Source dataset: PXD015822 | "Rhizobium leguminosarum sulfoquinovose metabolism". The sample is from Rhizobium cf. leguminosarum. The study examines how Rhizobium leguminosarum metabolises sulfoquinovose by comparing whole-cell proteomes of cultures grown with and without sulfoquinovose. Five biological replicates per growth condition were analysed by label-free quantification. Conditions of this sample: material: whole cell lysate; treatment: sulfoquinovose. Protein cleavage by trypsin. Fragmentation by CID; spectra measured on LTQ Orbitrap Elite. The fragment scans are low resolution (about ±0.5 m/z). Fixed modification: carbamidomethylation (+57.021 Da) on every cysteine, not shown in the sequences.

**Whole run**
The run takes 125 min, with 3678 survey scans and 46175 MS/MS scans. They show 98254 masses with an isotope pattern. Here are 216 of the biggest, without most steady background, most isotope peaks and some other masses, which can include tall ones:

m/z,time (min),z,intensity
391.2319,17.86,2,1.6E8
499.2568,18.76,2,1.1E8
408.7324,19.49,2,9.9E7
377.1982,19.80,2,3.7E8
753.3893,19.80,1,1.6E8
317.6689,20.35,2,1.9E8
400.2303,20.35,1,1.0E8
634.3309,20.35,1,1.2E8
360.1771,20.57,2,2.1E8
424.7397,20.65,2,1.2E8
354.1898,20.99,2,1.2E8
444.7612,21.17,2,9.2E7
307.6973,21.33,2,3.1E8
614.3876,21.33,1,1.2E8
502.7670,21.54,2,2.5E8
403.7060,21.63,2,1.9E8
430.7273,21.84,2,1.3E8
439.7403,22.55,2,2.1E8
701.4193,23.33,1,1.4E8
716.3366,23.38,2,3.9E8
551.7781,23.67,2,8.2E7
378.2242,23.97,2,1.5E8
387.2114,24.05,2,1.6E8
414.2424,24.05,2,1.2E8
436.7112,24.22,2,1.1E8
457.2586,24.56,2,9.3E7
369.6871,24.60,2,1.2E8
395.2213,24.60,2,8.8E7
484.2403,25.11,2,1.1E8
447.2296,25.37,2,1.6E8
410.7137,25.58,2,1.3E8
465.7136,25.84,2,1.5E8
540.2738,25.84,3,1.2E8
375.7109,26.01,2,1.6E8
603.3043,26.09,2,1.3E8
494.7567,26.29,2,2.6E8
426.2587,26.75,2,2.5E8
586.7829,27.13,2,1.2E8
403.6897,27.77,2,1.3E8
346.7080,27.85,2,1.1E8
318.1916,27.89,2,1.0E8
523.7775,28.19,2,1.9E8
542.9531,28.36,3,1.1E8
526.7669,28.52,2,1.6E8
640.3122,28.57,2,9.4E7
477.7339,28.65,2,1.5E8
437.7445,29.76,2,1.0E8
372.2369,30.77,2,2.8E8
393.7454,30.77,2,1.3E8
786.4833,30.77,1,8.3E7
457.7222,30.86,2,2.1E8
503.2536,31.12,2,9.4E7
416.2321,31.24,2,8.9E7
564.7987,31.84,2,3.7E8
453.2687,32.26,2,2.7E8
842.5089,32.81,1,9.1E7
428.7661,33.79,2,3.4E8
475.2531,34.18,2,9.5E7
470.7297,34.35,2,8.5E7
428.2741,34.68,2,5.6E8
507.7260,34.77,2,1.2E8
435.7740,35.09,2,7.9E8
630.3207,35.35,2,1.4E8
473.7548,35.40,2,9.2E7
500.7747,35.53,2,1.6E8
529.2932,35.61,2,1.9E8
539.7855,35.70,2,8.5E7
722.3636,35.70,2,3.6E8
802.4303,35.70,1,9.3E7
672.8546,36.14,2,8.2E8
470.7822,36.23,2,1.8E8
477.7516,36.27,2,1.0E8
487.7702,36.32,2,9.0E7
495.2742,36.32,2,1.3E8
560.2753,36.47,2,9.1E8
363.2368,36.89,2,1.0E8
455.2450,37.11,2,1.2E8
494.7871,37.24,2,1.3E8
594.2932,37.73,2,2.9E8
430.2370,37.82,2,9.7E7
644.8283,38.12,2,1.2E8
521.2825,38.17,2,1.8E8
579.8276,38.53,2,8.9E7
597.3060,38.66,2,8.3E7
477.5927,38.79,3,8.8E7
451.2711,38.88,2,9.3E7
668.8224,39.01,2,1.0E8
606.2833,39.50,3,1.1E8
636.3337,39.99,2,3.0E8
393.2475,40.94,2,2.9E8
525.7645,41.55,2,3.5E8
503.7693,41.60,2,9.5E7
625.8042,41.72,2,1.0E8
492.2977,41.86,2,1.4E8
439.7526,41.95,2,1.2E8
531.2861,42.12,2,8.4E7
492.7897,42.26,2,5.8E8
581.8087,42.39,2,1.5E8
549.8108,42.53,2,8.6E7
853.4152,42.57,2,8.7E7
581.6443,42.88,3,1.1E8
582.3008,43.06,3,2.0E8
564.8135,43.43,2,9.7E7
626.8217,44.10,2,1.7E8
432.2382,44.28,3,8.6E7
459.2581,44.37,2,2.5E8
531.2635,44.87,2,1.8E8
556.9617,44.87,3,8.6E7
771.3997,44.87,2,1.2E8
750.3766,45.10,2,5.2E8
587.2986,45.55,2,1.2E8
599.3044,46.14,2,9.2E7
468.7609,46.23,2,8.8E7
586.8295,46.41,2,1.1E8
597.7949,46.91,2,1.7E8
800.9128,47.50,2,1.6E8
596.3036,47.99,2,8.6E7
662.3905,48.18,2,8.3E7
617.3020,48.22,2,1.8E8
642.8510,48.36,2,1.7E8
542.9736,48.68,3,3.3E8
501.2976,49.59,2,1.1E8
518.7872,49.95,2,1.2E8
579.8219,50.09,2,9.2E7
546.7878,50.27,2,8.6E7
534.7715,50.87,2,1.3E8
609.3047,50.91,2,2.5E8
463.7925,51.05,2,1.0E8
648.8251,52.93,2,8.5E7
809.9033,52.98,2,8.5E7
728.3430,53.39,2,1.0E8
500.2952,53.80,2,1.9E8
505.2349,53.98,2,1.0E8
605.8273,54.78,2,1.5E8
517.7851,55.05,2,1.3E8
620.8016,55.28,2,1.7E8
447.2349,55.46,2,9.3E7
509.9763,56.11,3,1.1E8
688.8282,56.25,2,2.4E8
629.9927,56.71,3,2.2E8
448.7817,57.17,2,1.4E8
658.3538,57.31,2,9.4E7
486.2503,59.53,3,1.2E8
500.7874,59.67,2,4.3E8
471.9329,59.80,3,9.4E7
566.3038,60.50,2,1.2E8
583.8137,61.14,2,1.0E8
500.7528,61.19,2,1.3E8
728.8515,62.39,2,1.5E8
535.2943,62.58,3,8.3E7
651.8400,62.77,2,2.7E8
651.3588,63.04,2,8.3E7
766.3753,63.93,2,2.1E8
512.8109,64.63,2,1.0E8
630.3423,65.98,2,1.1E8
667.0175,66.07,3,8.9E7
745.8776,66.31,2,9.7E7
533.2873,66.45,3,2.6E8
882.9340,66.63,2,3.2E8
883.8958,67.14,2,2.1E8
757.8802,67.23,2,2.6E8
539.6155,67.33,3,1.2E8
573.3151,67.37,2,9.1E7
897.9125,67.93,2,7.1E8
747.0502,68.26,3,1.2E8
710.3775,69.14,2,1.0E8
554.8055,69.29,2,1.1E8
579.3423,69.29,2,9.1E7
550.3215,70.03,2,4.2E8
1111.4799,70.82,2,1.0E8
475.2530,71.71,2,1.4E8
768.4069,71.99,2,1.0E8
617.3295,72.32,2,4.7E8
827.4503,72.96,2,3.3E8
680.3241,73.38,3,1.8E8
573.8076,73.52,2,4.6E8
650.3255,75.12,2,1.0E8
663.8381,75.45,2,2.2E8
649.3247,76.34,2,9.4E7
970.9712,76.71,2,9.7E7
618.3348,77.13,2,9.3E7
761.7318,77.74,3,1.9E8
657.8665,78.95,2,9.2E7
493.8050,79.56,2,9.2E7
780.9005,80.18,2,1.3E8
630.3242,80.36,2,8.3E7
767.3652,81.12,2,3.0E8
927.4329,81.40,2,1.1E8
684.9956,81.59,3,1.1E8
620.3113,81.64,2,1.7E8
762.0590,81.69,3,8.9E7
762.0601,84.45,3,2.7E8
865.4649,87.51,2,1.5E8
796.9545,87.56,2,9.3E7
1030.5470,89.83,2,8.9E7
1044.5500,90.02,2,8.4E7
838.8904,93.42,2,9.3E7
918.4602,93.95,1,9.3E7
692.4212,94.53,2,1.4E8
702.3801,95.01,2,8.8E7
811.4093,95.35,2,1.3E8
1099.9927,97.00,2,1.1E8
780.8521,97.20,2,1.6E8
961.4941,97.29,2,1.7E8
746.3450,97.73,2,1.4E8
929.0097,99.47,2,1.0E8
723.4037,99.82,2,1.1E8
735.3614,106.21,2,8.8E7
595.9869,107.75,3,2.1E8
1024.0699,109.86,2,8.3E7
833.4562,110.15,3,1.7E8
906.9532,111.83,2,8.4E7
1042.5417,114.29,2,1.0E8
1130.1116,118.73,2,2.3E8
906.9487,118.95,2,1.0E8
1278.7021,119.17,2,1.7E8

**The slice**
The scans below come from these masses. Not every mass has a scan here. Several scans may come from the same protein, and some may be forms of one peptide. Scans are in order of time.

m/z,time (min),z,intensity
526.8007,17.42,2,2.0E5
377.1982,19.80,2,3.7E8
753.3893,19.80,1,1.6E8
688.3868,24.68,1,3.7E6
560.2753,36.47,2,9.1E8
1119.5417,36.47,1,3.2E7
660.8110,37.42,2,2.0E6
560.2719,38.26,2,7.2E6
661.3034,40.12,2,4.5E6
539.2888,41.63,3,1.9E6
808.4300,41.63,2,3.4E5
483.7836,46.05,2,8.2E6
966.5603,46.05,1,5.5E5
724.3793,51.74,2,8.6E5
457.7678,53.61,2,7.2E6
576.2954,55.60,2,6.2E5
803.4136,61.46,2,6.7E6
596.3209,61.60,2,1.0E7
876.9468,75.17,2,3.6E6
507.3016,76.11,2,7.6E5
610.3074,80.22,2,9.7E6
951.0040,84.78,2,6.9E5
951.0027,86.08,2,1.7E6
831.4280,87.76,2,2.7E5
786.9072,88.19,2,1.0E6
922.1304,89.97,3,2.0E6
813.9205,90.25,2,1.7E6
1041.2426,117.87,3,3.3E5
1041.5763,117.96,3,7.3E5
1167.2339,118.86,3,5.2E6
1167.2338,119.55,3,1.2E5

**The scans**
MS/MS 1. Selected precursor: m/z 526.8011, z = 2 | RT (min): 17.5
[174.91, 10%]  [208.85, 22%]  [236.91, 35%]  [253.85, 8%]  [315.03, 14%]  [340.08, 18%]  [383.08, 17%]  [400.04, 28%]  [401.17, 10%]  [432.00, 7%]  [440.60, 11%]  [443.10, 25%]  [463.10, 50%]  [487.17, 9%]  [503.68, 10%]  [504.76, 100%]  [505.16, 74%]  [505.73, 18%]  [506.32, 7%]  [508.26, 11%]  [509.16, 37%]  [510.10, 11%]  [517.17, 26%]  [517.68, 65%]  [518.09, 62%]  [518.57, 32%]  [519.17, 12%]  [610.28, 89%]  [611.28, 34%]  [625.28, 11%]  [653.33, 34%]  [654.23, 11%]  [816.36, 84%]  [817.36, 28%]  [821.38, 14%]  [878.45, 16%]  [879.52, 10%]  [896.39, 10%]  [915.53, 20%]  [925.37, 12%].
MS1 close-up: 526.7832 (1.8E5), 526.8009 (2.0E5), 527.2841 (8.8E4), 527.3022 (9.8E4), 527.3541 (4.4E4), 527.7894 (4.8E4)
Fragment matches: y1 +R 174.91; y4 +PAG 400.04; y6 +PI 610.28; y8++ +NR 440.60; b4 443.10; b6 +PI 653.33; b8 +PA 821.38; b9 +G 878.45; y4-NH3 383.08; a6 625.28; precursor-H2O++ 517.68; y4 isotope 401.17; y6 isotope 611.28; b6 isotope 654.23; b9 isotope 879.52
Match: TANRPIPAGR
Match confidence: 0.80
Runners-up: something else (0.20)

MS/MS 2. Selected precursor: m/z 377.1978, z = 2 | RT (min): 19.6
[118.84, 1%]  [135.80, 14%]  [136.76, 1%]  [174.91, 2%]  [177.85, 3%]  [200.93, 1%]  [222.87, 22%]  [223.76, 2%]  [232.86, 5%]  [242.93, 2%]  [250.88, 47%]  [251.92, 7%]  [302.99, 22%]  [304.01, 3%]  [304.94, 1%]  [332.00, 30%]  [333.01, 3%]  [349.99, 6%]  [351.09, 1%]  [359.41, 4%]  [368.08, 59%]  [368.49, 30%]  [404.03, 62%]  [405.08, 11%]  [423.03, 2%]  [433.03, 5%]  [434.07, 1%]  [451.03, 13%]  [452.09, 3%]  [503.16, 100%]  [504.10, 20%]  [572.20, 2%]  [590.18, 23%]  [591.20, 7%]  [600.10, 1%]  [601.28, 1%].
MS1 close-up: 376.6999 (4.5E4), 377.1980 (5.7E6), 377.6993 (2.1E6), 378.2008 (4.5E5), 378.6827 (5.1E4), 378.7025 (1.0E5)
Fragment matches: y1 +R 174.91; y3 +GA 302.99; y4 +T 404.03; y5 +V 503.16; y6 +S 590.18; b2 +YS 250.88; b3 +V 349.99; b4 +T 451.03; b2-H2O 232.86; b3-H2O 332.00; b4-H2O 433.03; a2 222.87; precursor-H2O++ 368.08; b3 isotope 351.09; y4 isotope 405.08; b4-H2O isotope 434.07; b4 isotope 452.09; y5 isotope 504.10; y6 isotope 591.20
Match: YSVTGAR
Match confidence: 0.99

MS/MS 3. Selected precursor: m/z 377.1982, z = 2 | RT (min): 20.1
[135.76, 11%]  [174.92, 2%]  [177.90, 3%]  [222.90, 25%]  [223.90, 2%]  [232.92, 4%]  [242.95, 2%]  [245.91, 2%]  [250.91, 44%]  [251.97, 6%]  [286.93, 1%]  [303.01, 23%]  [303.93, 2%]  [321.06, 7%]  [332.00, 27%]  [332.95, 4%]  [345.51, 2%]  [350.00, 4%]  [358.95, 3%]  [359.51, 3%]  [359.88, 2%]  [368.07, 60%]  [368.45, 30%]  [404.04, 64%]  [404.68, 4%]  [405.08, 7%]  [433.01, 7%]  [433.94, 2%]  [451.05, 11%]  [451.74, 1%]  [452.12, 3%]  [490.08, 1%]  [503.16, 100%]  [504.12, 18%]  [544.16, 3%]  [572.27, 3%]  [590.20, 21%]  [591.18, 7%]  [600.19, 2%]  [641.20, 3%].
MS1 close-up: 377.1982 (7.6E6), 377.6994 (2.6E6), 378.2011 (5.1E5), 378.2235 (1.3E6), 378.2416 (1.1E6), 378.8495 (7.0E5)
Same precursor as scan 2. The peaks in common include scan 2's b2, b3, b4, y3, y4, y5 and y6.
Fragment matches: y3 +GAR 303.01; y4 +T 404.04; y5 +V 503.16; y6 +S 590.20; b2 +YS 250.91; b3 +V 350.00; b4 +T 451.05; y6-H2O 572.27; b2-H2O 232.92; b3-H2O 332.00; b4-H2O 433.01; b5-H2O 490.08; a2 222.90; precursor-H2O++ 368.07; b4-H2O isotope 433.94; y5 isotope 504.12; y6 isotope 591.18
Match: YSVTGAR
Match confidence: 0.99

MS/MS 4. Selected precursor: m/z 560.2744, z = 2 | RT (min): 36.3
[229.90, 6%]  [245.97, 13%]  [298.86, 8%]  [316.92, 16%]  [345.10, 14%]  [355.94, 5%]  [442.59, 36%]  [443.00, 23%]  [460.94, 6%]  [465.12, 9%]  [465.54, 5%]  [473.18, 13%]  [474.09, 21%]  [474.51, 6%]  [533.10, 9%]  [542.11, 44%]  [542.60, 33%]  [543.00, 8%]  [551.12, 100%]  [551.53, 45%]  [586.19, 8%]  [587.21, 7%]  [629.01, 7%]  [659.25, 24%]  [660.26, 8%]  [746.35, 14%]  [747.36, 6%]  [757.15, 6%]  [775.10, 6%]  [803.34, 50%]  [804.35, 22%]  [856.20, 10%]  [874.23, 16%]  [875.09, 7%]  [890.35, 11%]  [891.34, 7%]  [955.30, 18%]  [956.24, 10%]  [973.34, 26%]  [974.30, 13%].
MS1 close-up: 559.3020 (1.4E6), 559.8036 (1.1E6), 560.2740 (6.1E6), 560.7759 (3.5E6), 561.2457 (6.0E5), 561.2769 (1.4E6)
Fragment matches: y2 +VK 245.97; y3 +V 345.10; y4 +Q 473.18; y5 +W 659.25; y6 +S 746.35; y7 +G 803.34; y8 +S 890.35; y9++ +G 474.09; b3 +DGG 229.90; b4 +S 316.92; b6 +GS 460.94; b8 +WQ 775.10; b9 +V 874.23; b10 +V 973.34; y9-H2O++ 465.12; b4-H2O 298.86; b5-H2O 355.94; b6-H2O 443.00; b7-H2O 629.01; b8-H2O 757.15; b9-H2O 856.20; b10-H2O 955.30; precursor-H2O++ 551.12; y5 isotope 660.26; y6 isotope 747.36; y7 isotope 804.35; b9 isotope 875.09; y8 isotope 891.34; b10 isotope 974.30
Match: DGGSGSWQVVK
Match confidence: 0.99

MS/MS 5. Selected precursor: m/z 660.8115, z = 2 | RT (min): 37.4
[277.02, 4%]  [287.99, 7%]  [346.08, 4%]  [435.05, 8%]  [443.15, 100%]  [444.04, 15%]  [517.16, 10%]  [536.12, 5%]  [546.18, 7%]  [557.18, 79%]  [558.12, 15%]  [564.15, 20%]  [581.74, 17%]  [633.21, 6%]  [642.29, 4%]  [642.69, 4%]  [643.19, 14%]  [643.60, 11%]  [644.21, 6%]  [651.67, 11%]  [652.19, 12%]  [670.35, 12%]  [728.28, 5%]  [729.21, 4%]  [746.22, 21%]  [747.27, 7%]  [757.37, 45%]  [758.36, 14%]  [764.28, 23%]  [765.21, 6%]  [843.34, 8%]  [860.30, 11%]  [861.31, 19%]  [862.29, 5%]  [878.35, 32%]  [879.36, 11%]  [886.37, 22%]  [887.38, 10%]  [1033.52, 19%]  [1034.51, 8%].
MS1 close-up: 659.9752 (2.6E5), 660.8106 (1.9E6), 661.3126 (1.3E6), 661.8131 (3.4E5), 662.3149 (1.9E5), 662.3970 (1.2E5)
Fragment matches: y3 +NGR 346.08; y4 +P 443.15; y5 +N 557.18; y6 +L 670.35; y7 +S 757.37; y8 +E 886.37; y9 +F 1033.52; y9++ 517.16; y10++ +E 581.74; b3 +SAE 287.99; b4 +F 435.05; b5 +E 564.15; b7 +SL 764.28; b8 +N 878.35; b5-H2O 546.18; b6-H2O 633.21; b7-H2O 746.22; b8-H2O 860.30; b8-NH3 861.31; a5 536.12; precursor-H2O++ 651.67; y4 isotope 444.04; y5 isotope 558.12; y7 isotope 758.36; b7 isotope 765.21; b8-NH3 isotope 862.29; b8 isotope 879.36; y8 isotope 887.38; y9 isotope 1034.51
Match: SAEFESLNPNGR
Match confidence: 0.99

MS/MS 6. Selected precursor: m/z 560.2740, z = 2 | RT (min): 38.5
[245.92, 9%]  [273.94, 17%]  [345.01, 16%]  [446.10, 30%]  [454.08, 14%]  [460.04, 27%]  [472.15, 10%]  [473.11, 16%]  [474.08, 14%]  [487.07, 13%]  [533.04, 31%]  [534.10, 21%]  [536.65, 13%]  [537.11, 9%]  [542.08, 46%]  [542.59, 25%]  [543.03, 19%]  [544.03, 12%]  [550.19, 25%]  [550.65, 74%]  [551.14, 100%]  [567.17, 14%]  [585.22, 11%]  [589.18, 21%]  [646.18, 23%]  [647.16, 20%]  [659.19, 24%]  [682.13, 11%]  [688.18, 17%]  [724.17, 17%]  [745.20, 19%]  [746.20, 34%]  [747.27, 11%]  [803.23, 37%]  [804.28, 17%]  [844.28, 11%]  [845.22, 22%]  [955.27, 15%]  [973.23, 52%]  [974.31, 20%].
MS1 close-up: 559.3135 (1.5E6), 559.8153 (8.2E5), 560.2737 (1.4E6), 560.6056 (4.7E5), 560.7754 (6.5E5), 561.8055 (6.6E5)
Same precursor as scan 4, but 2 min later. Recurring here: scan 4's b10, y2, y3, y4, y5, y6 and y7.
Fragment matches: y2 +VK 245.92; y3 +V 345.01; y4 +Q 473.11; y5 +W 659.19; y6 +S 746.20; y7 +G 803.23; y8++ +S 446.10; b10 973.23; b10-H2O 955.27; precursor-H2O++ 551.14; y6 isotope 747.27; y7 isotope 804.28; b10 isotope 974.31
Match: DGGSGSWQVVK
Match confidence: 0.99

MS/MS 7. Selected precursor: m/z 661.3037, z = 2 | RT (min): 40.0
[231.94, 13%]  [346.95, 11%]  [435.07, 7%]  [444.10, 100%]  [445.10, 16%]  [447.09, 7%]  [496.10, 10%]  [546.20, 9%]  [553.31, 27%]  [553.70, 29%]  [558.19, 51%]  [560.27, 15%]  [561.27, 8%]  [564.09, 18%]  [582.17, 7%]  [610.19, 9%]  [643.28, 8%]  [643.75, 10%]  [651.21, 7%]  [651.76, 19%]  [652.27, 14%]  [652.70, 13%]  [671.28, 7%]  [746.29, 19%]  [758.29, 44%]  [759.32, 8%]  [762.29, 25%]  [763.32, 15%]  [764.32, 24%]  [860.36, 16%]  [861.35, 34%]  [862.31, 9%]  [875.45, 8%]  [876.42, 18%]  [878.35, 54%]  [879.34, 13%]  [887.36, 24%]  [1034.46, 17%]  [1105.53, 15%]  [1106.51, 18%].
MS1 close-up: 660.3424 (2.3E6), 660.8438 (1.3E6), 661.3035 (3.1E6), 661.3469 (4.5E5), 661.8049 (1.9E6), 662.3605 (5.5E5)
Against scan 5, the neutral mass is about 0.98 Da heavier. Recurring here: that scan's b4, b5, b7, b8 and y10++.
Fragment matches: y2 +GR 231.94; y4 +PN[+0.9840] 444.10; y5 +N 558.19; y6 +L 671.28; y7 +S 758.29; y8 +E 887.36; y9 +F 1034.46; y10++ +E 582.17; b4 435.07; b5 +E 564.09; b6 +S 651.21; b7 +L 764.32; b8 +N 878.35; b5-H2O 546.20; b7-H2O 746.29; b8-H2O 860.36; b8-NH3 861.35; precursor-H2O++ 652.27; y4 isotope 445.10; y7 isotope 759.32; b8-NH3 isotope 862.31; b8 isotope 879.34
Match: SAEFESLNPN[+0.9840]GR
Match confidence: 0.85
Runners-up: something else (0.15)

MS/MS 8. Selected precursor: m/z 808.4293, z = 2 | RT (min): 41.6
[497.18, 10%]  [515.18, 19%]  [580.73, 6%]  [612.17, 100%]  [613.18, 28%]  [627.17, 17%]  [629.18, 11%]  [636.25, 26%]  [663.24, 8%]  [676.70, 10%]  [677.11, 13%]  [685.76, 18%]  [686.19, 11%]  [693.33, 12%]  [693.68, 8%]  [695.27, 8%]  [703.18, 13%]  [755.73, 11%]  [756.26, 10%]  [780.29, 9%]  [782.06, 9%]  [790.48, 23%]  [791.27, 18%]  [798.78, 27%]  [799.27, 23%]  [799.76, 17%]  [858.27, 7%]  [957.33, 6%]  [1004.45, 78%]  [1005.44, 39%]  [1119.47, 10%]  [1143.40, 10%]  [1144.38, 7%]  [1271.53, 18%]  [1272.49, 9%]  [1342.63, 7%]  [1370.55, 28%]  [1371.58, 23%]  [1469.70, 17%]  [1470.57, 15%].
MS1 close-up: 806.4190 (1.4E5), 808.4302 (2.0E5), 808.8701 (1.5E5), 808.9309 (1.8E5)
Compared with scan 4, this peptide measures about 496.31 Da heavier. Shifted by that mass: that scan's b6 to 957.33 (b10 here), b8 to 1271.53 (b12 here), b9 to 1370.55 (b13 here), b10 to 1469.70 (b14 here).
Fragment matches: y10 1004.45; y11 +D 1119.47; y13++ +NR 695.27; b4 497.18; b5 +D 612.17; b10 957.33; b11 +W 1143.40; b12 +Q 1271.53; b12++ 636.25; b13 +V 1370.55; b13++ 685.76; b14 +V 1469.70; a13 1342.63; precursor-H2O++ 799.27; b5 isotope 613.18; y10 isotope 1005.44; b11 isotope 1144.38; b12 isotope 1272.49; b14 isotope 1470.57
Match: LLNRDGGSGSWQVVK
Match confidence: 0.99

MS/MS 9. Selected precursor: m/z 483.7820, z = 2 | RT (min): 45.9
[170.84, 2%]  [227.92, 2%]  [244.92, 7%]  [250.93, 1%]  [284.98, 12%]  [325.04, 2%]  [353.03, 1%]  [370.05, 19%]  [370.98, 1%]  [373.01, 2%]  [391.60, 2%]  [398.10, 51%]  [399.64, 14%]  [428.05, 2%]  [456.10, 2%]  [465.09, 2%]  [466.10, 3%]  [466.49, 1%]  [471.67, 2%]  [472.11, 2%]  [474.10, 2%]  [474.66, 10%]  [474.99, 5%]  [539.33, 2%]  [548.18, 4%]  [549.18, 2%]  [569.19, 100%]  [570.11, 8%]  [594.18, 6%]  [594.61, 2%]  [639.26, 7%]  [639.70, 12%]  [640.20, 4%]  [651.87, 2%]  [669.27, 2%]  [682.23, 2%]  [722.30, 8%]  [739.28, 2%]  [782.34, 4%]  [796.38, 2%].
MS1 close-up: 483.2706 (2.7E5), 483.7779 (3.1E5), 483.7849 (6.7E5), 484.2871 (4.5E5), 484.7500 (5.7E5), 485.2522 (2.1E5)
Fragment matches: y2 +PE 244.92; y3 +K 373.01; y5 +PV 569.19; y6 +I 682.23; b3 +GLN 284.98; b4 +I 398.10; b6 +PV 594.18; b7 +K 722.30; a4 370.05; precursor-H2O++ 474.66; y5 isotope 570.11
Match: GLNIPVKPE
Match confidence: 0.95

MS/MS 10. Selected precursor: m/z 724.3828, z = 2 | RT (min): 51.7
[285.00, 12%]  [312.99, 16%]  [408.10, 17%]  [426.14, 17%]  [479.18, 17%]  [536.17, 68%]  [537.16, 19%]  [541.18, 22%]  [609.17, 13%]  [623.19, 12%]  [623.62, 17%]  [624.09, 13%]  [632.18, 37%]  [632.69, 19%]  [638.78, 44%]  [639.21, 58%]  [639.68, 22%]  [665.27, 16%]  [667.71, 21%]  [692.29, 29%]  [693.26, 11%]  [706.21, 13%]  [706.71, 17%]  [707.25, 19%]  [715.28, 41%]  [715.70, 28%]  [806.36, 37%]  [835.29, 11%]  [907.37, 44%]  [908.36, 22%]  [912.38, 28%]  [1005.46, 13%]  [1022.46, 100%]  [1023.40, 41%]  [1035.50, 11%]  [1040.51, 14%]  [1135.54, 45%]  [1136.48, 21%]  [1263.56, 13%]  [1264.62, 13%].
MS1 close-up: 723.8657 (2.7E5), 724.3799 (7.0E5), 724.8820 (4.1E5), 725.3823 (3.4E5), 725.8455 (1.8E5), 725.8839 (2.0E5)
Fragment matches: y4 408.10; y5 +A 479.18; y6 +G 536.17; y8 +GV 692.29; y9 +N 806.36; y10 +T 907.37; y11 +D 1022.46; y12 +L 1135.54; y14 +GA 1263.56; y14++ 632.18; y15++ +A 667.71; b4 312.99; b5 +L 426.14; b6 +D 541.18; b10 912.38; b12 +GA 1040.51; y11-NH3 1005.46; y14-H2O++ 623.19; precursor-H2O++ 715.28; y6 isotope 537.16; y8 isotope 693.26; y10 isotope 908.36; y11 isotope 1023.40
Match: LAGALDTNGVGAGGFK
Match confidence: 0.99

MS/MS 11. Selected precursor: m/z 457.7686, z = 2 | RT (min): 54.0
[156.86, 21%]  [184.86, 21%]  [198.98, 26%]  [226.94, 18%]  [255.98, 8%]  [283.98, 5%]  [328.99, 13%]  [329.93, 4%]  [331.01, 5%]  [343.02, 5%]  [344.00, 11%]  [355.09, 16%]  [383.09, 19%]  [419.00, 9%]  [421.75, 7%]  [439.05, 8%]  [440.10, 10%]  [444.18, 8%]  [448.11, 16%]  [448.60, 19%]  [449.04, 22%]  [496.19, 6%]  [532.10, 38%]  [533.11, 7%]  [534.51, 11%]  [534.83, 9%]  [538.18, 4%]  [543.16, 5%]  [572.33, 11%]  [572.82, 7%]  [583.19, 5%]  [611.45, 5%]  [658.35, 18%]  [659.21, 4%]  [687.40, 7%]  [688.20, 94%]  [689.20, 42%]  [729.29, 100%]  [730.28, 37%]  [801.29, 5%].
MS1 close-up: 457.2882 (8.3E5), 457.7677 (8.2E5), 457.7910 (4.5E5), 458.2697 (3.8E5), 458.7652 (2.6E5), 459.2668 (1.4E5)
Fragment matches: y3 +EDR 419.00; y4 +L 532.10; y6 +GV 688.20; y7 +L 801.29; b2 +LL 226.94; b3 +G 283.98; b4 +V 383.09; b5 +L 496.19; a2 198.98; a3 255.98; a4 355.09; precursor-H2O++ 448.60; y4 isotope 533.11; y6 isotope 689.20
Match: LLGVLEDR
Match confidence: 0.99

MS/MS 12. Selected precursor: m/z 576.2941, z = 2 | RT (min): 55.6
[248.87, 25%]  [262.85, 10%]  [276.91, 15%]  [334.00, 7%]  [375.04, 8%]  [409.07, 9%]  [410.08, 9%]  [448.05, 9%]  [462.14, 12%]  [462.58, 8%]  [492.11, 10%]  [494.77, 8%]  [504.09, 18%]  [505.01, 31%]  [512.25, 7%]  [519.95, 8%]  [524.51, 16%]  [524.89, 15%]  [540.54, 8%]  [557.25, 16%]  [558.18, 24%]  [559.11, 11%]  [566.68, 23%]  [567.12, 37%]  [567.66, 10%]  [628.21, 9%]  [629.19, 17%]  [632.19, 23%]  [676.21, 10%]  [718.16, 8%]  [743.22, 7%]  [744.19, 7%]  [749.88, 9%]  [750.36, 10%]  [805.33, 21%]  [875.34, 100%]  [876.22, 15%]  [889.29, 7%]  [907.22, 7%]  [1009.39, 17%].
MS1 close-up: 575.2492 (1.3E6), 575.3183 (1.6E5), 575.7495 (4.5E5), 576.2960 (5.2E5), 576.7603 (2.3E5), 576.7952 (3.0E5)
Fragment matches: y4 448.05; y6 +EV 676.21; y7 +E 805.33; y9 +GF 1009.39; y9++ 505.01; b8-H2O 743.22; precursor-H2O++ 567.12
Match: AAGFEEVGLMK
Match confidence: 0.50
Runners-up: something else (0.50)

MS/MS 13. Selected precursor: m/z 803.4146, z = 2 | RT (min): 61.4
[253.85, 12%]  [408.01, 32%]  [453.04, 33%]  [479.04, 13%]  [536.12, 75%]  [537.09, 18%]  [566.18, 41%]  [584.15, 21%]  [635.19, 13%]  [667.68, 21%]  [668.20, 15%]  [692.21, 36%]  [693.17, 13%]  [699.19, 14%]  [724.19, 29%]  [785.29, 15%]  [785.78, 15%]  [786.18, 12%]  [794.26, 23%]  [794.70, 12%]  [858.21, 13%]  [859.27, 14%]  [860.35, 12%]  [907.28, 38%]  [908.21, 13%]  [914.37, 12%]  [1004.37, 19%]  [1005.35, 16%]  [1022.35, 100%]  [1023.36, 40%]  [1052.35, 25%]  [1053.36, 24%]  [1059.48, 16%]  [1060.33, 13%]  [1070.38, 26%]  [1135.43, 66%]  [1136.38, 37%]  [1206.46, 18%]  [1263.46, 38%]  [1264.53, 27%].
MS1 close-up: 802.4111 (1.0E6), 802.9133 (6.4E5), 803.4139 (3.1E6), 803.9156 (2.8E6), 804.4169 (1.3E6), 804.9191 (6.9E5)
Relative to scan 10, this peptide measures about 158.06 Da heavier. Shared peaks include scan 10's y5, y6, y8, y10, y11, y12, y14 and y15++. Moved by the same mass: that scan's b5 to 584.15 (b7 here), b6 to 699.19 (b8 here), b10 to 1070.38 (b12 here).
Fragment matches: y4 408.01; y5 +A 479.04; y6 +G 536.12; y7 +V 635.19; y8 +G 692.21; y10 +TN 907.28; y11 +D 1022.35; y12 +L 1135.43; y13 +A 1206.46; y14 +G 1263.46; y15++ +A 667.68; y16++ +L 724.19; b7 584.15; b8 +D 699.19; b10 +TN 914.37; b12 +GV 1070.38; y11-H2O 1004.37; b3-H2O 253.85; b6-H2O 453.04; b7-H2O 566.18; b12-H2O 1052.35; precursor-H2O++ 794.26; y6 isotope 537.09; y8 isotope 693.17; y10 isotope 908.21; y11 isotope 1023.36; y12 isotope 1136.38; y14 isotope 1264.53
Match: GTLAGALDTNGVGAGGFK
Match confidence: 0.99

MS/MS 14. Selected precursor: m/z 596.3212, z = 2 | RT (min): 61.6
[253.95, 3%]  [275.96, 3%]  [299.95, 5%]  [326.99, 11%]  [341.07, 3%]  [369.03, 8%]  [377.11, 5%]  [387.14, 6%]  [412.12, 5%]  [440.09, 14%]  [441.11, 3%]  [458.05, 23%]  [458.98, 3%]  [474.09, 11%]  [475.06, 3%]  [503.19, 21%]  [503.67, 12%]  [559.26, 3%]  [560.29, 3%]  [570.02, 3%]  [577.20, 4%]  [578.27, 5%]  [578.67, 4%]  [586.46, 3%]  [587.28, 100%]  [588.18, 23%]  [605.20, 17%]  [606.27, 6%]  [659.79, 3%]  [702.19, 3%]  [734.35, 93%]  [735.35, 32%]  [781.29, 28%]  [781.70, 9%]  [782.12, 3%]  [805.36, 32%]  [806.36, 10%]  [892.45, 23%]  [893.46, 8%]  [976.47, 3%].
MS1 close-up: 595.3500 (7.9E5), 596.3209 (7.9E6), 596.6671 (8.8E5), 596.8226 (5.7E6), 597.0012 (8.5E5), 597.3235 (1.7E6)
Fragment matches: y2 +TR 275.96; y3 +T 377.11; y6 +FPI 734.35; y7 +A 805.36; y8 +S 892.45; y9++ +L 503.19; b3 +ADL 299.95; b4 +S 387.14; b5 +A 458.05; b6 +F 605.20; b7 +P 702.19; b4-H2O 369.03; b5-H2O 440.09; a6 577.20; b5-H2O isotope 441.11; b5 isotope 458.98; b6 isotope 606.27; y6 isotope 735.35; y7 isotope 806.36; y8 isotope 893.46
Match: ADLSAFPITTR
Match confidence: 0.99

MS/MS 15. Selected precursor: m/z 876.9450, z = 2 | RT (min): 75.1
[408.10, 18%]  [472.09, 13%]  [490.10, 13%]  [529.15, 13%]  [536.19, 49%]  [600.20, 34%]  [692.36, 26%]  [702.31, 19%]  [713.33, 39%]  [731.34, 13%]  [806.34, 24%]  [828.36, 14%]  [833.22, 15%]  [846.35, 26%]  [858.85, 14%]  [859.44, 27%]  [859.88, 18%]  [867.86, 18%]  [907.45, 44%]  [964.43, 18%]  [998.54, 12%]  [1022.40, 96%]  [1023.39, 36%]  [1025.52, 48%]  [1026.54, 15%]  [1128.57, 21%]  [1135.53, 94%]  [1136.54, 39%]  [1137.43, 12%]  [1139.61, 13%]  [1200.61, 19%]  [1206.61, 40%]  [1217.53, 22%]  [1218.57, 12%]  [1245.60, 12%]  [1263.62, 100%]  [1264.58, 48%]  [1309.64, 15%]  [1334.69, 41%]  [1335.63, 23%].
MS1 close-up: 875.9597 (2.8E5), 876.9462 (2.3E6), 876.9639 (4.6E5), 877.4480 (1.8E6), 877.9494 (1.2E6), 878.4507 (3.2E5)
Compared with scan 13, this peptide measures about 147.06 Da heavier. The peaks in common include scan 13's y4, y6, y8, y10, y11, y12, y13 and y14. Moved by the same mass: scan 13's b7 to 731.34 (b8 here), b8 to 846.35 (b9 here), b12 to 1217.53 (b13 here).
Fragment matches: y4 408.10; y6 +GA 536.19; y8 +GV 692.36; y9 +N 806.34; y10 +T 907.45; y11 +D 1022.40; y12 +L 1135.53; y13 +A 1206.61; y14 +G 1263.62; y15 +A 1334.69; b5 490.10; b8 +GAL 731.34; b9 +D 846.35; b13 1217.53; y14-H2O 1245.60; b5-H2O 472.09; b6-H2O 529.15; b7-H2O 600.20; b8-H2O 713.33; b9-H2O 828.36; b13-NH3 1200.61; precursor-H2O++ 867.86; y11 isotope 1023.39; y12 isotope 1136.54; b13 isotope 1218.57; y14 isotope 1264.58; y15 isotope 1335.63
Match: FGTLAGALDTNGVGAGGFK
Match confidence: 0.99

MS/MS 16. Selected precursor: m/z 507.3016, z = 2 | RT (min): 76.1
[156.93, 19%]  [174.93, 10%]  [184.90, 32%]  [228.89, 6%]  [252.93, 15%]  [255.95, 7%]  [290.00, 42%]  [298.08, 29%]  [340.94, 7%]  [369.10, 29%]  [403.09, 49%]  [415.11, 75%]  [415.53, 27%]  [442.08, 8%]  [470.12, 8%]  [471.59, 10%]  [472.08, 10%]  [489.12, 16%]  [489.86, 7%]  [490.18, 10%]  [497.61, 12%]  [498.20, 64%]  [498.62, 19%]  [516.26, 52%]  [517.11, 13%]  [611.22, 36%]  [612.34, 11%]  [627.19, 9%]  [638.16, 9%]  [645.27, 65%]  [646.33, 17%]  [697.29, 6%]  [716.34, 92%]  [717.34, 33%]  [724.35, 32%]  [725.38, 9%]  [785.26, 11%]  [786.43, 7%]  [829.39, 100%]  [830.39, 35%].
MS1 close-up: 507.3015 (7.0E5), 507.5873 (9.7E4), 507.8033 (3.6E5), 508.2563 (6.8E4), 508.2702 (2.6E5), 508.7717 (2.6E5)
Fragment matches: y1 +R 174.93; y2 +D 290.00; y3 +I 403.09; y4 +L 516.26; y5 +E 645.27; y6 +A 716.34; y7 +L 829.39; y7++ 415.11; y8++ +L 471.59; b2 +AL 184.90; b3 +L 298.08; b4 +A 369.10; b6 +EL 611.22; b7 +I 724.35; y5-H2O 627.19; y1-H2O or a2 156.93; y4 isotope 517.11; b6 isotope 612.34; y5 isotope 646.33; y6 isotope 717.34; b7 isotope 725.38; y7 isotope 830.39
Match: ALLAELIDR
Match confidence: 0.99

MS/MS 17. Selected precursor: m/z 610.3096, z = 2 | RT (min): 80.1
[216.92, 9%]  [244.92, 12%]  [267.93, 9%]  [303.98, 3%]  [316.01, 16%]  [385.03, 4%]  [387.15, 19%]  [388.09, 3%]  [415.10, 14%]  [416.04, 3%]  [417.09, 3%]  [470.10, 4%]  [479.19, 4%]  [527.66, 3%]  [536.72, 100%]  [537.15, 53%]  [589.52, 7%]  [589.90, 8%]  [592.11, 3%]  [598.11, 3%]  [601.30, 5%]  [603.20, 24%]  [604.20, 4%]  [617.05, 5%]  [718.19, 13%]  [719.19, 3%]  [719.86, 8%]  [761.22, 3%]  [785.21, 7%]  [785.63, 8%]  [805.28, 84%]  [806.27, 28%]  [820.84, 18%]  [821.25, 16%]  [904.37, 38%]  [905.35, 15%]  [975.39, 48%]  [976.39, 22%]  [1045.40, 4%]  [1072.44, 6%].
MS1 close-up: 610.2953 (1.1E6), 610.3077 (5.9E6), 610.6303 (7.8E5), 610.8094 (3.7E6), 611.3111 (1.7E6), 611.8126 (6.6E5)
Fragment matches: y2 +ER 303.98; y3 +L 417.09; y4 +W 603.20; y5 +D 718.19; y6 +S 805.28; y7 +V 904.37; y8 +A 975.39; y9 +P 1072.44; y9++ 536.72; b2 +FP 244.92; b3 +A 316.01; b4 +V 415.10; b6 +SD 617.05; b9 +WLE 1045.40; y8-H2O++ 479.19; y9-H2O++ 527.66; b7-H2O 785.21; a2 216.92; a4 387.15; precursor-H2O++ 601.30; b4 isotope 416.04; y4 isotope 604.20; y5 isotope 719.19; y6 isotope 806.27; y7 isotope 905.35; y8 isotope 976.39
Match: FPAVSDWLER
Match confidence: 0.99

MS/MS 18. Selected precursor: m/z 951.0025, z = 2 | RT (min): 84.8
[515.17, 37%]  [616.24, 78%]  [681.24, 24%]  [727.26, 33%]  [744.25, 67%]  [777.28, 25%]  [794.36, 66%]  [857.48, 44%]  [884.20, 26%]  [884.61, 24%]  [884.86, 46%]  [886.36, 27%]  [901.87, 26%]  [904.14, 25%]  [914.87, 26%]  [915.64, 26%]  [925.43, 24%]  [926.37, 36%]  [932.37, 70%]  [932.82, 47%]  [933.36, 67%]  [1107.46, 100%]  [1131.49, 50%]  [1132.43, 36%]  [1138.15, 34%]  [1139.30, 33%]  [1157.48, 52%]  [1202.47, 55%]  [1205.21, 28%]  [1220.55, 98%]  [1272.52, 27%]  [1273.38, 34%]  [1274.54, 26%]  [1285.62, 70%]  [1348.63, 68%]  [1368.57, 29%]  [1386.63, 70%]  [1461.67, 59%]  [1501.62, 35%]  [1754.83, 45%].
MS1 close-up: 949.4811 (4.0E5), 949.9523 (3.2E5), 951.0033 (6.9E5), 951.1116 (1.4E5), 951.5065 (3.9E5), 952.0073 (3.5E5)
Fragment matches: y5 515.17; y6 +T 616.24; y7 +Q 744.25; y8 +L 857.48; y10 +YS 1107.46; y11 +L 1220.55; y12 +Q 1348.63; y13 +I 1461.67; b6 681.24; b7 +L 794.36; b10 +YSL 1157.48; b11 +Q 1285.62; b12 +T 1386.63; b16 1754.83; y7-NH3 727.26; b7-NH3 777.28; b12-H2O 1368.57
Match: NPDIIQLYSLQTPN[+0.9840]GVK
Match confidence: 0.90

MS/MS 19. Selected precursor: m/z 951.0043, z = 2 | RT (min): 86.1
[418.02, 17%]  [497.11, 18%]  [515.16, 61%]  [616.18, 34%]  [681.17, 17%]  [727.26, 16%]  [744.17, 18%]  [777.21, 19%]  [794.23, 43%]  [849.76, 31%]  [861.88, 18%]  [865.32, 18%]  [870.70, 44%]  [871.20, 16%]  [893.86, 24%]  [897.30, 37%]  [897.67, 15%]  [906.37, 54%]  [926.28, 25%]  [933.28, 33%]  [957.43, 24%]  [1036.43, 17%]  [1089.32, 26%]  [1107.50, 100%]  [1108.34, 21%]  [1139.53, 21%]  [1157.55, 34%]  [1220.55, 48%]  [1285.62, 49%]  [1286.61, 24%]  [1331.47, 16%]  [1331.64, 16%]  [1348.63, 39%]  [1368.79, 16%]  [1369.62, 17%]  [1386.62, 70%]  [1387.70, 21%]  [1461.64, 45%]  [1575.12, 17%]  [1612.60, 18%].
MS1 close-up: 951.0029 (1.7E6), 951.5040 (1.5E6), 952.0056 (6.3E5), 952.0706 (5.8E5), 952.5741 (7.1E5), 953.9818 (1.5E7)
Same precursor as scan 18. Shared peaks include that scan's b12, y5, y6, y7, y10, y11, y12 and y13.
Fragment matches: y4 418.02; y5 +P 515.16; y6 +T 616.18; y7 +Q 744.17; y10 +YSL 1107.50; y11 +L 1220.55; y12 +Q 1348.63; y13 +I 1461.64; y16++ +PDI 893.86; b6 681.17; b7 +L 794.23; b8 +Y 957.43; b10 +SL 1157.55; b11 +Q 1285.62; b12 +T 1386.62; y5-H2O 497.11; y7-NH3 727.26; y12-NH3 1331.64; b7-NH3 777.21; b10-H2O 1139.53; b12-NH3 1369.62; y10 isotope 1108.34; b11 isotope 1286.61; b12 isotope 1387.70
Match: NPDIIQLYSLQTPN[+0.9840]GVK
Match confidence: 0.90

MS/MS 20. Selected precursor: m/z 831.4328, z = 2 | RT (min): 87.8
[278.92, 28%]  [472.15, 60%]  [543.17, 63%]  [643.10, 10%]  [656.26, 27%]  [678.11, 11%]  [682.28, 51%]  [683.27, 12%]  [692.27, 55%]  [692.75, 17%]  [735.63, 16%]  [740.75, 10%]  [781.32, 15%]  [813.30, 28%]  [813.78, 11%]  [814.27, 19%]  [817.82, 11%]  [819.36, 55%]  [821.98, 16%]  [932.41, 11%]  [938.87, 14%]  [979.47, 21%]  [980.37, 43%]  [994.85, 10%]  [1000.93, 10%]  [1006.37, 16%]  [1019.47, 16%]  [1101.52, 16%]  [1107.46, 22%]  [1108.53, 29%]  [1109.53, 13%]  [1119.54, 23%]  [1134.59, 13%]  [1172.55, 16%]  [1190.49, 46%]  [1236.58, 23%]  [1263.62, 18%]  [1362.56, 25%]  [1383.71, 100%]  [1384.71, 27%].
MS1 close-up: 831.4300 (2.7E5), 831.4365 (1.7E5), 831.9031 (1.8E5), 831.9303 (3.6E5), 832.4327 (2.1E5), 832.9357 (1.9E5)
Fragment matches: y4 472.15; y5 +A 543.17; y6 +L 656.26; y7 +Y 819.36; y8 +I 932.41; y9 +S 1019.47; y10 +D 1134.59; y11 +E 1263.62; y12 +V 1362.56; y12++ 682.28; b5 643.10; b8 +SIY 1006.37; b9 +L 1119.54; b10 +A 1190.49; b9-H2O 1101.52; b10-H2O 1172.55
Match: WLVEDSIYLAPEAR
Match confidence: 0.99

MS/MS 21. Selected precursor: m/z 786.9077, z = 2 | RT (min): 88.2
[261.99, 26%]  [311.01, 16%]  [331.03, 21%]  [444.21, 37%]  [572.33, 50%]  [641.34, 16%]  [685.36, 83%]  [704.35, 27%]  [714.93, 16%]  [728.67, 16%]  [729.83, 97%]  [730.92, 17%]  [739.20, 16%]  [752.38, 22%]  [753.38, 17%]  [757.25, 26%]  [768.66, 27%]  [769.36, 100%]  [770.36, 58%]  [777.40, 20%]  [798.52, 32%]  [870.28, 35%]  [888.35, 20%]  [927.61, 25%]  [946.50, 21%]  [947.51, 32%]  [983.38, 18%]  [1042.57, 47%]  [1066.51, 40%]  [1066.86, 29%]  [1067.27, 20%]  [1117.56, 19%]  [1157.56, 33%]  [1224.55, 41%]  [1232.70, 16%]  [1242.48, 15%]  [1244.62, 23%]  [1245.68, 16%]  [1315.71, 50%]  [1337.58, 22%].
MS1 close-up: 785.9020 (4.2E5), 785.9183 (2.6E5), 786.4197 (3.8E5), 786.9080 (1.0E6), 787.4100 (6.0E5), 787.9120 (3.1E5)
Fragment matches: y4 444.21; y5 +Q 572.33; y6 +L 685.36; y7 +I 798.52; y8 +E 927.61; y9 +D 1042.57; y10 +D 1157.56; y11 +S 1244.62; y12 +A 1315.71; b8 888.35; b11 +LQI 1242.48; b3-H2O 311.01; b7-H2O 757.25; b8-H2O 870.28; b9-H2O 983.38; b11-H2O 1224.55; b12-H2O 1337.58; y11 isotope 1245.68
Match: EQASDDEILQILAK
Match confidence: 0.99

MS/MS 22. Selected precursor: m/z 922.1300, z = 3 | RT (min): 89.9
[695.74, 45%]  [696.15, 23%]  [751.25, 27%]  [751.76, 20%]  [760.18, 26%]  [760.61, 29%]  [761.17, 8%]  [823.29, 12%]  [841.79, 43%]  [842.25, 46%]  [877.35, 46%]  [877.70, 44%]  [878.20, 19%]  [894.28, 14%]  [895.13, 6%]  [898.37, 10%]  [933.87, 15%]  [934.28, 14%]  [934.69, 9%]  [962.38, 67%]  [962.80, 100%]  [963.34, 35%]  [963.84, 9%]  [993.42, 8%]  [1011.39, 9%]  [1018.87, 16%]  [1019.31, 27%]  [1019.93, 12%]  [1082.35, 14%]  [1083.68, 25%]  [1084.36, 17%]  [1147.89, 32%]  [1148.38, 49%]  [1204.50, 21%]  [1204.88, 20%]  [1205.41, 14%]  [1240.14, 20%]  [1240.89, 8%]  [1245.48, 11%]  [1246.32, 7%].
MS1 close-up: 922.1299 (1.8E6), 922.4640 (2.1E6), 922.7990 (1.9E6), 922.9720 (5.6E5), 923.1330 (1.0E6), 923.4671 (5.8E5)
Fragment matches: y8 894.28; y9 +V 993.42; y12++ +PHY 695.74; y13++ +E 760.61; y14++ +Y 842.25; y15++ +A 877.35; y16++ +L 933.87; y17++ +G 962.80; y18++ +L 1019.31; y19++ +E 1083.68; y20++ +E 1148.38; y21++ +L 1204.50; y22++ +A 1240.14; b9 898.37; b10 +L 1011.39; b12 or b23++ 1245.48; y8 isotope 895.13
Match: VSVALEELGLAYEPHYVSFAANEQK
Match confidence: 0.99

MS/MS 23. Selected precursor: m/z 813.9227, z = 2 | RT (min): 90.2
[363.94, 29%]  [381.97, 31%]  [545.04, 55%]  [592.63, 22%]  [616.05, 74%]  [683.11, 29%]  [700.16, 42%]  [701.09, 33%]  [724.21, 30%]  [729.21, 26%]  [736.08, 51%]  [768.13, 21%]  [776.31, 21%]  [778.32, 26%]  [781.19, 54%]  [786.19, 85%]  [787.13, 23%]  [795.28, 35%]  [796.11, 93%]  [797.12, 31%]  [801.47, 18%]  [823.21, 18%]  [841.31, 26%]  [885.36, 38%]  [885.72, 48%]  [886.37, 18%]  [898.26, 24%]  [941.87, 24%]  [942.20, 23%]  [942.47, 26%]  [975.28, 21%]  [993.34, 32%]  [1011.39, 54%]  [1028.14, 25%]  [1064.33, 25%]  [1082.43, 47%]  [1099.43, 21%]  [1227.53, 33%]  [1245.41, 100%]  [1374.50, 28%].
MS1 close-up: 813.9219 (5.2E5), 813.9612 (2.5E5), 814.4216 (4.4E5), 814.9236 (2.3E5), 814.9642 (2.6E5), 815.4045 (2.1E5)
Fragment matches: y3 +EPH 381.97; y4 +Y 545.04; y5 +A 616.05; y6 +L 729.21; y7 +G 786.19; b8 841.31; b9 +G 898.26; b10 +L 1011.39; b11 +A 1082.43; b12 +Y 1245.41; b13 +E 1374.50; y3-H2O 363.94; y7-H2O 768.13; b8-H2O 823.21; b10-H2O 993.34; b11-H2O 1064.33; b12-H2O 1227.53; y7 isotope 787.13
Match: VSVALEELGLAYEPH
Match confidence: 0.99

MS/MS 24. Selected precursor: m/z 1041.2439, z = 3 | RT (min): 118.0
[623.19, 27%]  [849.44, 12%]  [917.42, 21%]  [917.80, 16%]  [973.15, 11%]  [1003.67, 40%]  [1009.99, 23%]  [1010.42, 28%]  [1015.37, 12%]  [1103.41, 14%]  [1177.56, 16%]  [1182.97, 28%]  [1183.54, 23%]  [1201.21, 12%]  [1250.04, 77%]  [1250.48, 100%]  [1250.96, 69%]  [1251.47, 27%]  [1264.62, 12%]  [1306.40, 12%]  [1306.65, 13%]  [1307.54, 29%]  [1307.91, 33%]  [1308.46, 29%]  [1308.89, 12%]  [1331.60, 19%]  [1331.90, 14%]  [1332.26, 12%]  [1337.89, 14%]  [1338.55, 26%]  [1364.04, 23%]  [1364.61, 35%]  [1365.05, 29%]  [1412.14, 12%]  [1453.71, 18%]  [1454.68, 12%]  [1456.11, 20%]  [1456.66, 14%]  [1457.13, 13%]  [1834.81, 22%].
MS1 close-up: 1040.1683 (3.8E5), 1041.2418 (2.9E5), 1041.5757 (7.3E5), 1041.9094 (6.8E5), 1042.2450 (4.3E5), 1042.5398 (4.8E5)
Fragment matches: y7 849.44; y11 1177.56; y12 +E 1306.65; y13 +F 1453.71; y17++ 917.42; y19++ +GK 1010.42; y25++ 1307.91; y26++ +I 1364.61; y28++ +AI 1456.11; y29+++ +P 1003.67; b11 1103.41; b19++ 973.15; b26++ 1331.60; y9-H2O 1015.37; y5 or b6 623.19; y24++ or b25++ 1250.04; y13 isotope 1454.68
Match: IPAIIDPNGPDGKPIGLFESGAILLYLAEK
Match confidence: 0.90

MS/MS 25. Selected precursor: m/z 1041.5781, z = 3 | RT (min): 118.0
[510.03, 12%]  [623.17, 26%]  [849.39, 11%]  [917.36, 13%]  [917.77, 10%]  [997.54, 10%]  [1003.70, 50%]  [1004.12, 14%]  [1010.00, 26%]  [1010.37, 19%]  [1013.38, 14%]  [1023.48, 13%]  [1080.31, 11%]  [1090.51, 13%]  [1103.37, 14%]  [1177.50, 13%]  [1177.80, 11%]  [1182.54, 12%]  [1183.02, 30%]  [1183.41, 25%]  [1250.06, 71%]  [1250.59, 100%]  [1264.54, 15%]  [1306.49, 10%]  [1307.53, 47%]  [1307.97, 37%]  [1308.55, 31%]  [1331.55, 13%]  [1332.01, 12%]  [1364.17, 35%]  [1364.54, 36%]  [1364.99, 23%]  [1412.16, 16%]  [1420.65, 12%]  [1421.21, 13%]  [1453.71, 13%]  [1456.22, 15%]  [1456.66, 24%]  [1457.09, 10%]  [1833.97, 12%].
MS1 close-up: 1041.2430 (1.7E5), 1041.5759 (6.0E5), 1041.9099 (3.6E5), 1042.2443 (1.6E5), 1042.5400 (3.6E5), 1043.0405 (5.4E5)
Fragment matches: y7 849.39; y10 +GAI 1090.51; y11 +S 1177.50; y12 +E 1306.49; y13 +F 1453.71; y17 1833.97; y17++ 917.36; y19++ +GK 1010.00; y25++ 1307.53; y26++ +I 1364.54; y27++ +I 1421.21; y28++ +A 1456.66; y29+++ +P 1003.70; b11 1103.37; b22++ 1080.31; b26++ 1331.55; y5 or b6 623.17; y24++ or b25++ 1250.06; y27-NH3++ or y27-H2O++ 1412.16
Match: IPAIIDPNGPDGKPIGLFESGAILLYLAEK selected as M+1
Match confidence: 0.85
Runners-up: something else (0.15)

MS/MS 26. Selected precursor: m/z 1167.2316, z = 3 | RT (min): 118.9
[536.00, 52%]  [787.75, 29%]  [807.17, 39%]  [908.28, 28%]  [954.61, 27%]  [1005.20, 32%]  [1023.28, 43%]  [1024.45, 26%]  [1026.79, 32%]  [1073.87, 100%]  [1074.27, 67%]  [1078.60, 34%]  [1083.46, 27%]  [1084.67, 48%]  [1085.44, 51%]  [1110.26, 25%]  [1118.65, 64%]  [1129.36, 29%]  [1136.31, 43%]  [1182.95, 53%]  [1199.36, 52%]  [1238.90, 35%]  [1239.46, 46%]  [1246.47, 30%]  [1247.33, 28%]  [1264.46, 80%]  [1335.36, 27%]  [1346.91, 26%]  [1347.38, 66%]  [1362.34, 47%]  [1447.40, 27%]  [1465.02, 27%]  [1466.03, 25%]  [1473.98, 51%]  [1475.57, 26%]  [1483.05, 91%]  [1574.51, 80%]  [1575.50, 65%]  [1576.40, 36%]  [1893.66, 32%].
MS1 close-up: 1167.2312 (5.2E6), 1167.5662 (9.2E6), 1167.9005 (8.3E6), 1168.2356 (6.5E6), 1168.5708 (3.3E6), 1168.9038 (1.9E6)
Fragment matches: y6 536.00; y9 +N[+0.9840]GV 807.17; y10 +T 908.28; y11 +D 1023.28; y12 +L 1136.31; y14 +GA 1264.46; y15 +A 1335.36; y30++ 1473.98; b11 1199.36; b12 +Y 1362.34; b13 +L 1475.57; b14 +V 1574.51; b14++ 787.75; b17 +ATF 1893.66; b19++ +GT 1026.79; b20++ +L 1083.46; b21++ +A 1118.65; b23++ +GA 1182.95; b24++ +L 1239.46; b26++ +DT 1347.38; b29++ +N[+0.9840]GV 1483.05; y14-H2O 1246.47; b20-H2O++ 1073.87; a13 1447.40; y21-H2O++ or y21-NH3++ 954.61; y30-NH3++ or y30-H2O++ 1465.02; y11 isotope 1024.45; y14-H2O isotope 1247.33; b14 isotope 1575.50
Match: NDPNLSDTNDIYLVATFGTLAGALDTN[+0.9840]GVGAGGFK
Match confidence: 0.85
Runners-up: something else (0.15)

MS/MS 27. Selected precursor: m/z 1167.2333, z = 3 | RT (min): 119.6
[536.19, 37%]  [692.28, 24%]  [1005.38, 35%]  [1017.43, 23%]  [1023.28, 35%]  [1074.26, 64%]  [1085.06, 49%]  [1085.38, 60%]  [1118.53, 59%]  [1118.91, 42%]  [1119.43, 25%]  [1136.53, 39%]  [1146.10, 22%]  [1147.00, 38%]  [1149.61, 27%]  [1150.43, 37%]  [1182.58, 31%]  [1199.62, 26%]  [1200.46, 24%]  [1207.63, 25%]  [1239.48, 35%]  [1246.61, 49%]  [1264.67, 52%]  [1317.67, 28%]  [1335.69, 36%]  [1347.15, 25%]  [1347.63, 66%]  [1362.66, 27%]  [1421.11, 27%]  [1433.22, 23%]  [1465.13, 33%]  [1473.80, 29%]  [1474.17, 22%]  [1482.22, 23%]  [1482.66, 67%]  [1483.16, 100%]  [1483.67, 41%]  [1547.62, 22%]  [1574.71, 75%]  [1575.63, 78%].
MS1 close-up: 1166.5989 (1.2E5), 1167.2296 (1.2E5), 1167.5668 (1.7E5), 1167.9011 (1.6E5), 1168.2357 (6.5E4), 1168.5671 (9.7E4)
Same precursor as scan 26. The peaks in common include scan 26's b24++, b26++, b29++, y6, y11, y12, y14 and y15.
Fragment matches: y6 536.19; y8 +GV 692.28; y11 +DTN[+0.9840] 1023.28; y12 +L 1136.53; y14 +GA 1264.67; y15 +A 1335.69; b11 1199.62; b12 +Y 1362.66; b14 +LV 1574.71; b21++ 1118.53; b22++ +G 1147.00; b23++ +A 1182.58; b24++ +L 1239.48; b26++ +DT 1347.63; b28++ +N[+0.9840]G 1433.22; b29++ +V 1483.16; y15-H2O 1317.67; y29-H2O++ 1421.11; b19-H2O++ 1017.43; b20-H2O++ 1074.26; y13 or y25++ 1207.63; y30++ or b29-H2O++ 1473.80; b11 isotope 1200.46; b14 isotope 1575.63
Match: NDPNLSDTNDIYLVATFGTLAGALDTN[+0.9840]GVGAGGFK
Match confidence: 0.85
Runners-up: something else (0.15)

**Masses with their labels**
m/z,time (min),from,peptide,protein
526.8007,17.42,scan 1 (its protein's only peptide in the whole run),TANRPIPAGR (uncertain),"Heme o synthase (A0ACD5F6U6), if the peptide is right (rests on one peptide)"
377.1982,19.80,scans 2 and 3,YSVTGAR,Uncharacterized protein (A0A7M3DJZ0)
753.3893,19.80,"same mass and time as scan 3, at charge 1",YSVTGAR,Uncharacterized protein (A0A7M3DJZ0)
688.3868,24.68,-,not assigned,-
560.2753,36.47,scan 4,DGGSGSWQVVK,Uncharacterized protein (A0A7M3DJZ0)
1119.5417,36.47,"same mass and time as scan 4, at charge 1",DGGSGSWQVVK,Uncharacterized protein (A0A7M3DJZ0)
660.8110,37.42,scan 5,SAEFESLNPNGR,a variant or close relative of Glutathione S-transferase (A0A154IFK0)
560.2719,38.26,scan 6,DGGSGSWQVVK,Uncharacterized protein (A0A7M3DJZ0)
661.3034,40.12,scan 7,SAEFESLNPN[+0.9840]GR,a variant or close relative of Glutathione S-transferase (A0A154IFK0)
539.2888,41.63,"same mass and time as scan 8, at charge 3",LLNRDGGSGSWQVVK,Uncharacterized protein (A0A7M3DJZ0)
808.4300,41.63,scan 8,LLNRDGGSGSWQVVK,Uncharacterized protein (A0A7M3DJZ0)
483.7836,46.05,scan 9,GLNIPVKPE,Glutathione S-transferase (A0A154IFK0)
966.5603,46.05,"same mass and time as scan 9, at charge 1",GLNIPVKPE,Glutathione S-transferase (A0A154IFK0)
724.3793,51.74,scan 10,LAGALDTNGVGAGGFK,Uncharacterized protein (A0A7M3DJZ0)
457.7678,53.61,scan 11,LLGVLEDR,Glutathione S-transferase (A0A154IFK0)
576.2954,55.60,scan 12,AAGFEEVGLMK (uncertain),"pat, if the peptide is right"
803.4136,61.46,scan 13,GTLAGALDTNGVGAGGFK,Uncharacterized protein (A0A7M3DJZ0)
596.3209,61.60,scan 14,ADLSAFPITTR,Glutathione S-transferase (A0A154IFK0)
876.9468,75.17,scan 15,FGTLAGALDTNGVGAGGFK,Uncharacterized protein (A0A7M3DJZ0)
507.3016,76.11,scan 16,ALLAELIDR,pat
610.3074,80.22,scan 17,FPAVSDWLER,Glutathione S-transferase (A0A154IFK0)
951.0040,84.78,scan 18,NPDIIQLYSLQTPN[+0.9840]GVK,Glutathione S-transferase (A0A154IFK0)
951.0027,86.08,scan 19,NPDIIQLYSLQTPN[+0.9840]GVK,Glutathione S-transferase (A0A154IFK0)
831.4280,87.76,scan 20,WLVEDSIYLAPEAR,pat
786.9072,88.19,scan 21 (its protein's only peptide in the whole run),EQASDDEILQILAK,Glutamyl-tRNA amidotransferase (A0A154IPW0) (rests on one peptide)
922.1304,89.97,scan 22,VSVALEELGLAYEPHYVSFAANEQK,a variant or close relative of Glutathione S-transferase (A0A154IFK0)
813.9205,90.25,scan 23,VSVALEELGLAYEPH,Glutathione S-transferase (A0A154IFK0)
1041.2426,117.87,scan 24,IPAIIDPNGPDGKPIGLFESGAILLYLAEK,Glutathione S-transferase (A0A154IFK0)
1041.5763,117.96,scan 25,IPAIIDPNGPDGKPIGLFESGAILLYLAEK selected as M+1,Glutathione S-transferase (A0A154IFK0)
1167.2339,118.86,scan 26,NDPNLSDTNDIYLVATFGTLAGALDTN[+0.9840]GVGAGGFK,Uncharacterized protein (A0A7M3DJZ0)
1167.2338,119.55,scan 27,NDPNLSDTNDIYLVATFGTLAGALDTN[+0.9840]GVGAGGFK,Uncharacterized protein (A0A7M3DJZ0)

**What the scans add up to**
- Scans 2, 3, 4, 6, 8, 10, 13, 15, 26 and 27: 7 peptides of Uncharacterized protein (ELH90_35440, A0A7M3DJZ0, Rhizobium leguminosarum). These scans cover residues 131-187 of its 190 residues.
- Scans 5, 7, 9, 11, 14, 17, 18, 19, 22, 23, 24 and 25: 9 peptides of Glutathione S-transferase (A4A59_25370, A0A154IFK0, Rhizobium leguminosarum) or of its close relatives.
- Scans 16 and 20: 2 peptides of Phosphinothricin N-acetyltransferase (pat, A0A2K9Z9B7, Rhizobium leguminosarum). These scans cover residues 82-95 and 102-110 of its 185 residues. Scan 12 may belong here too.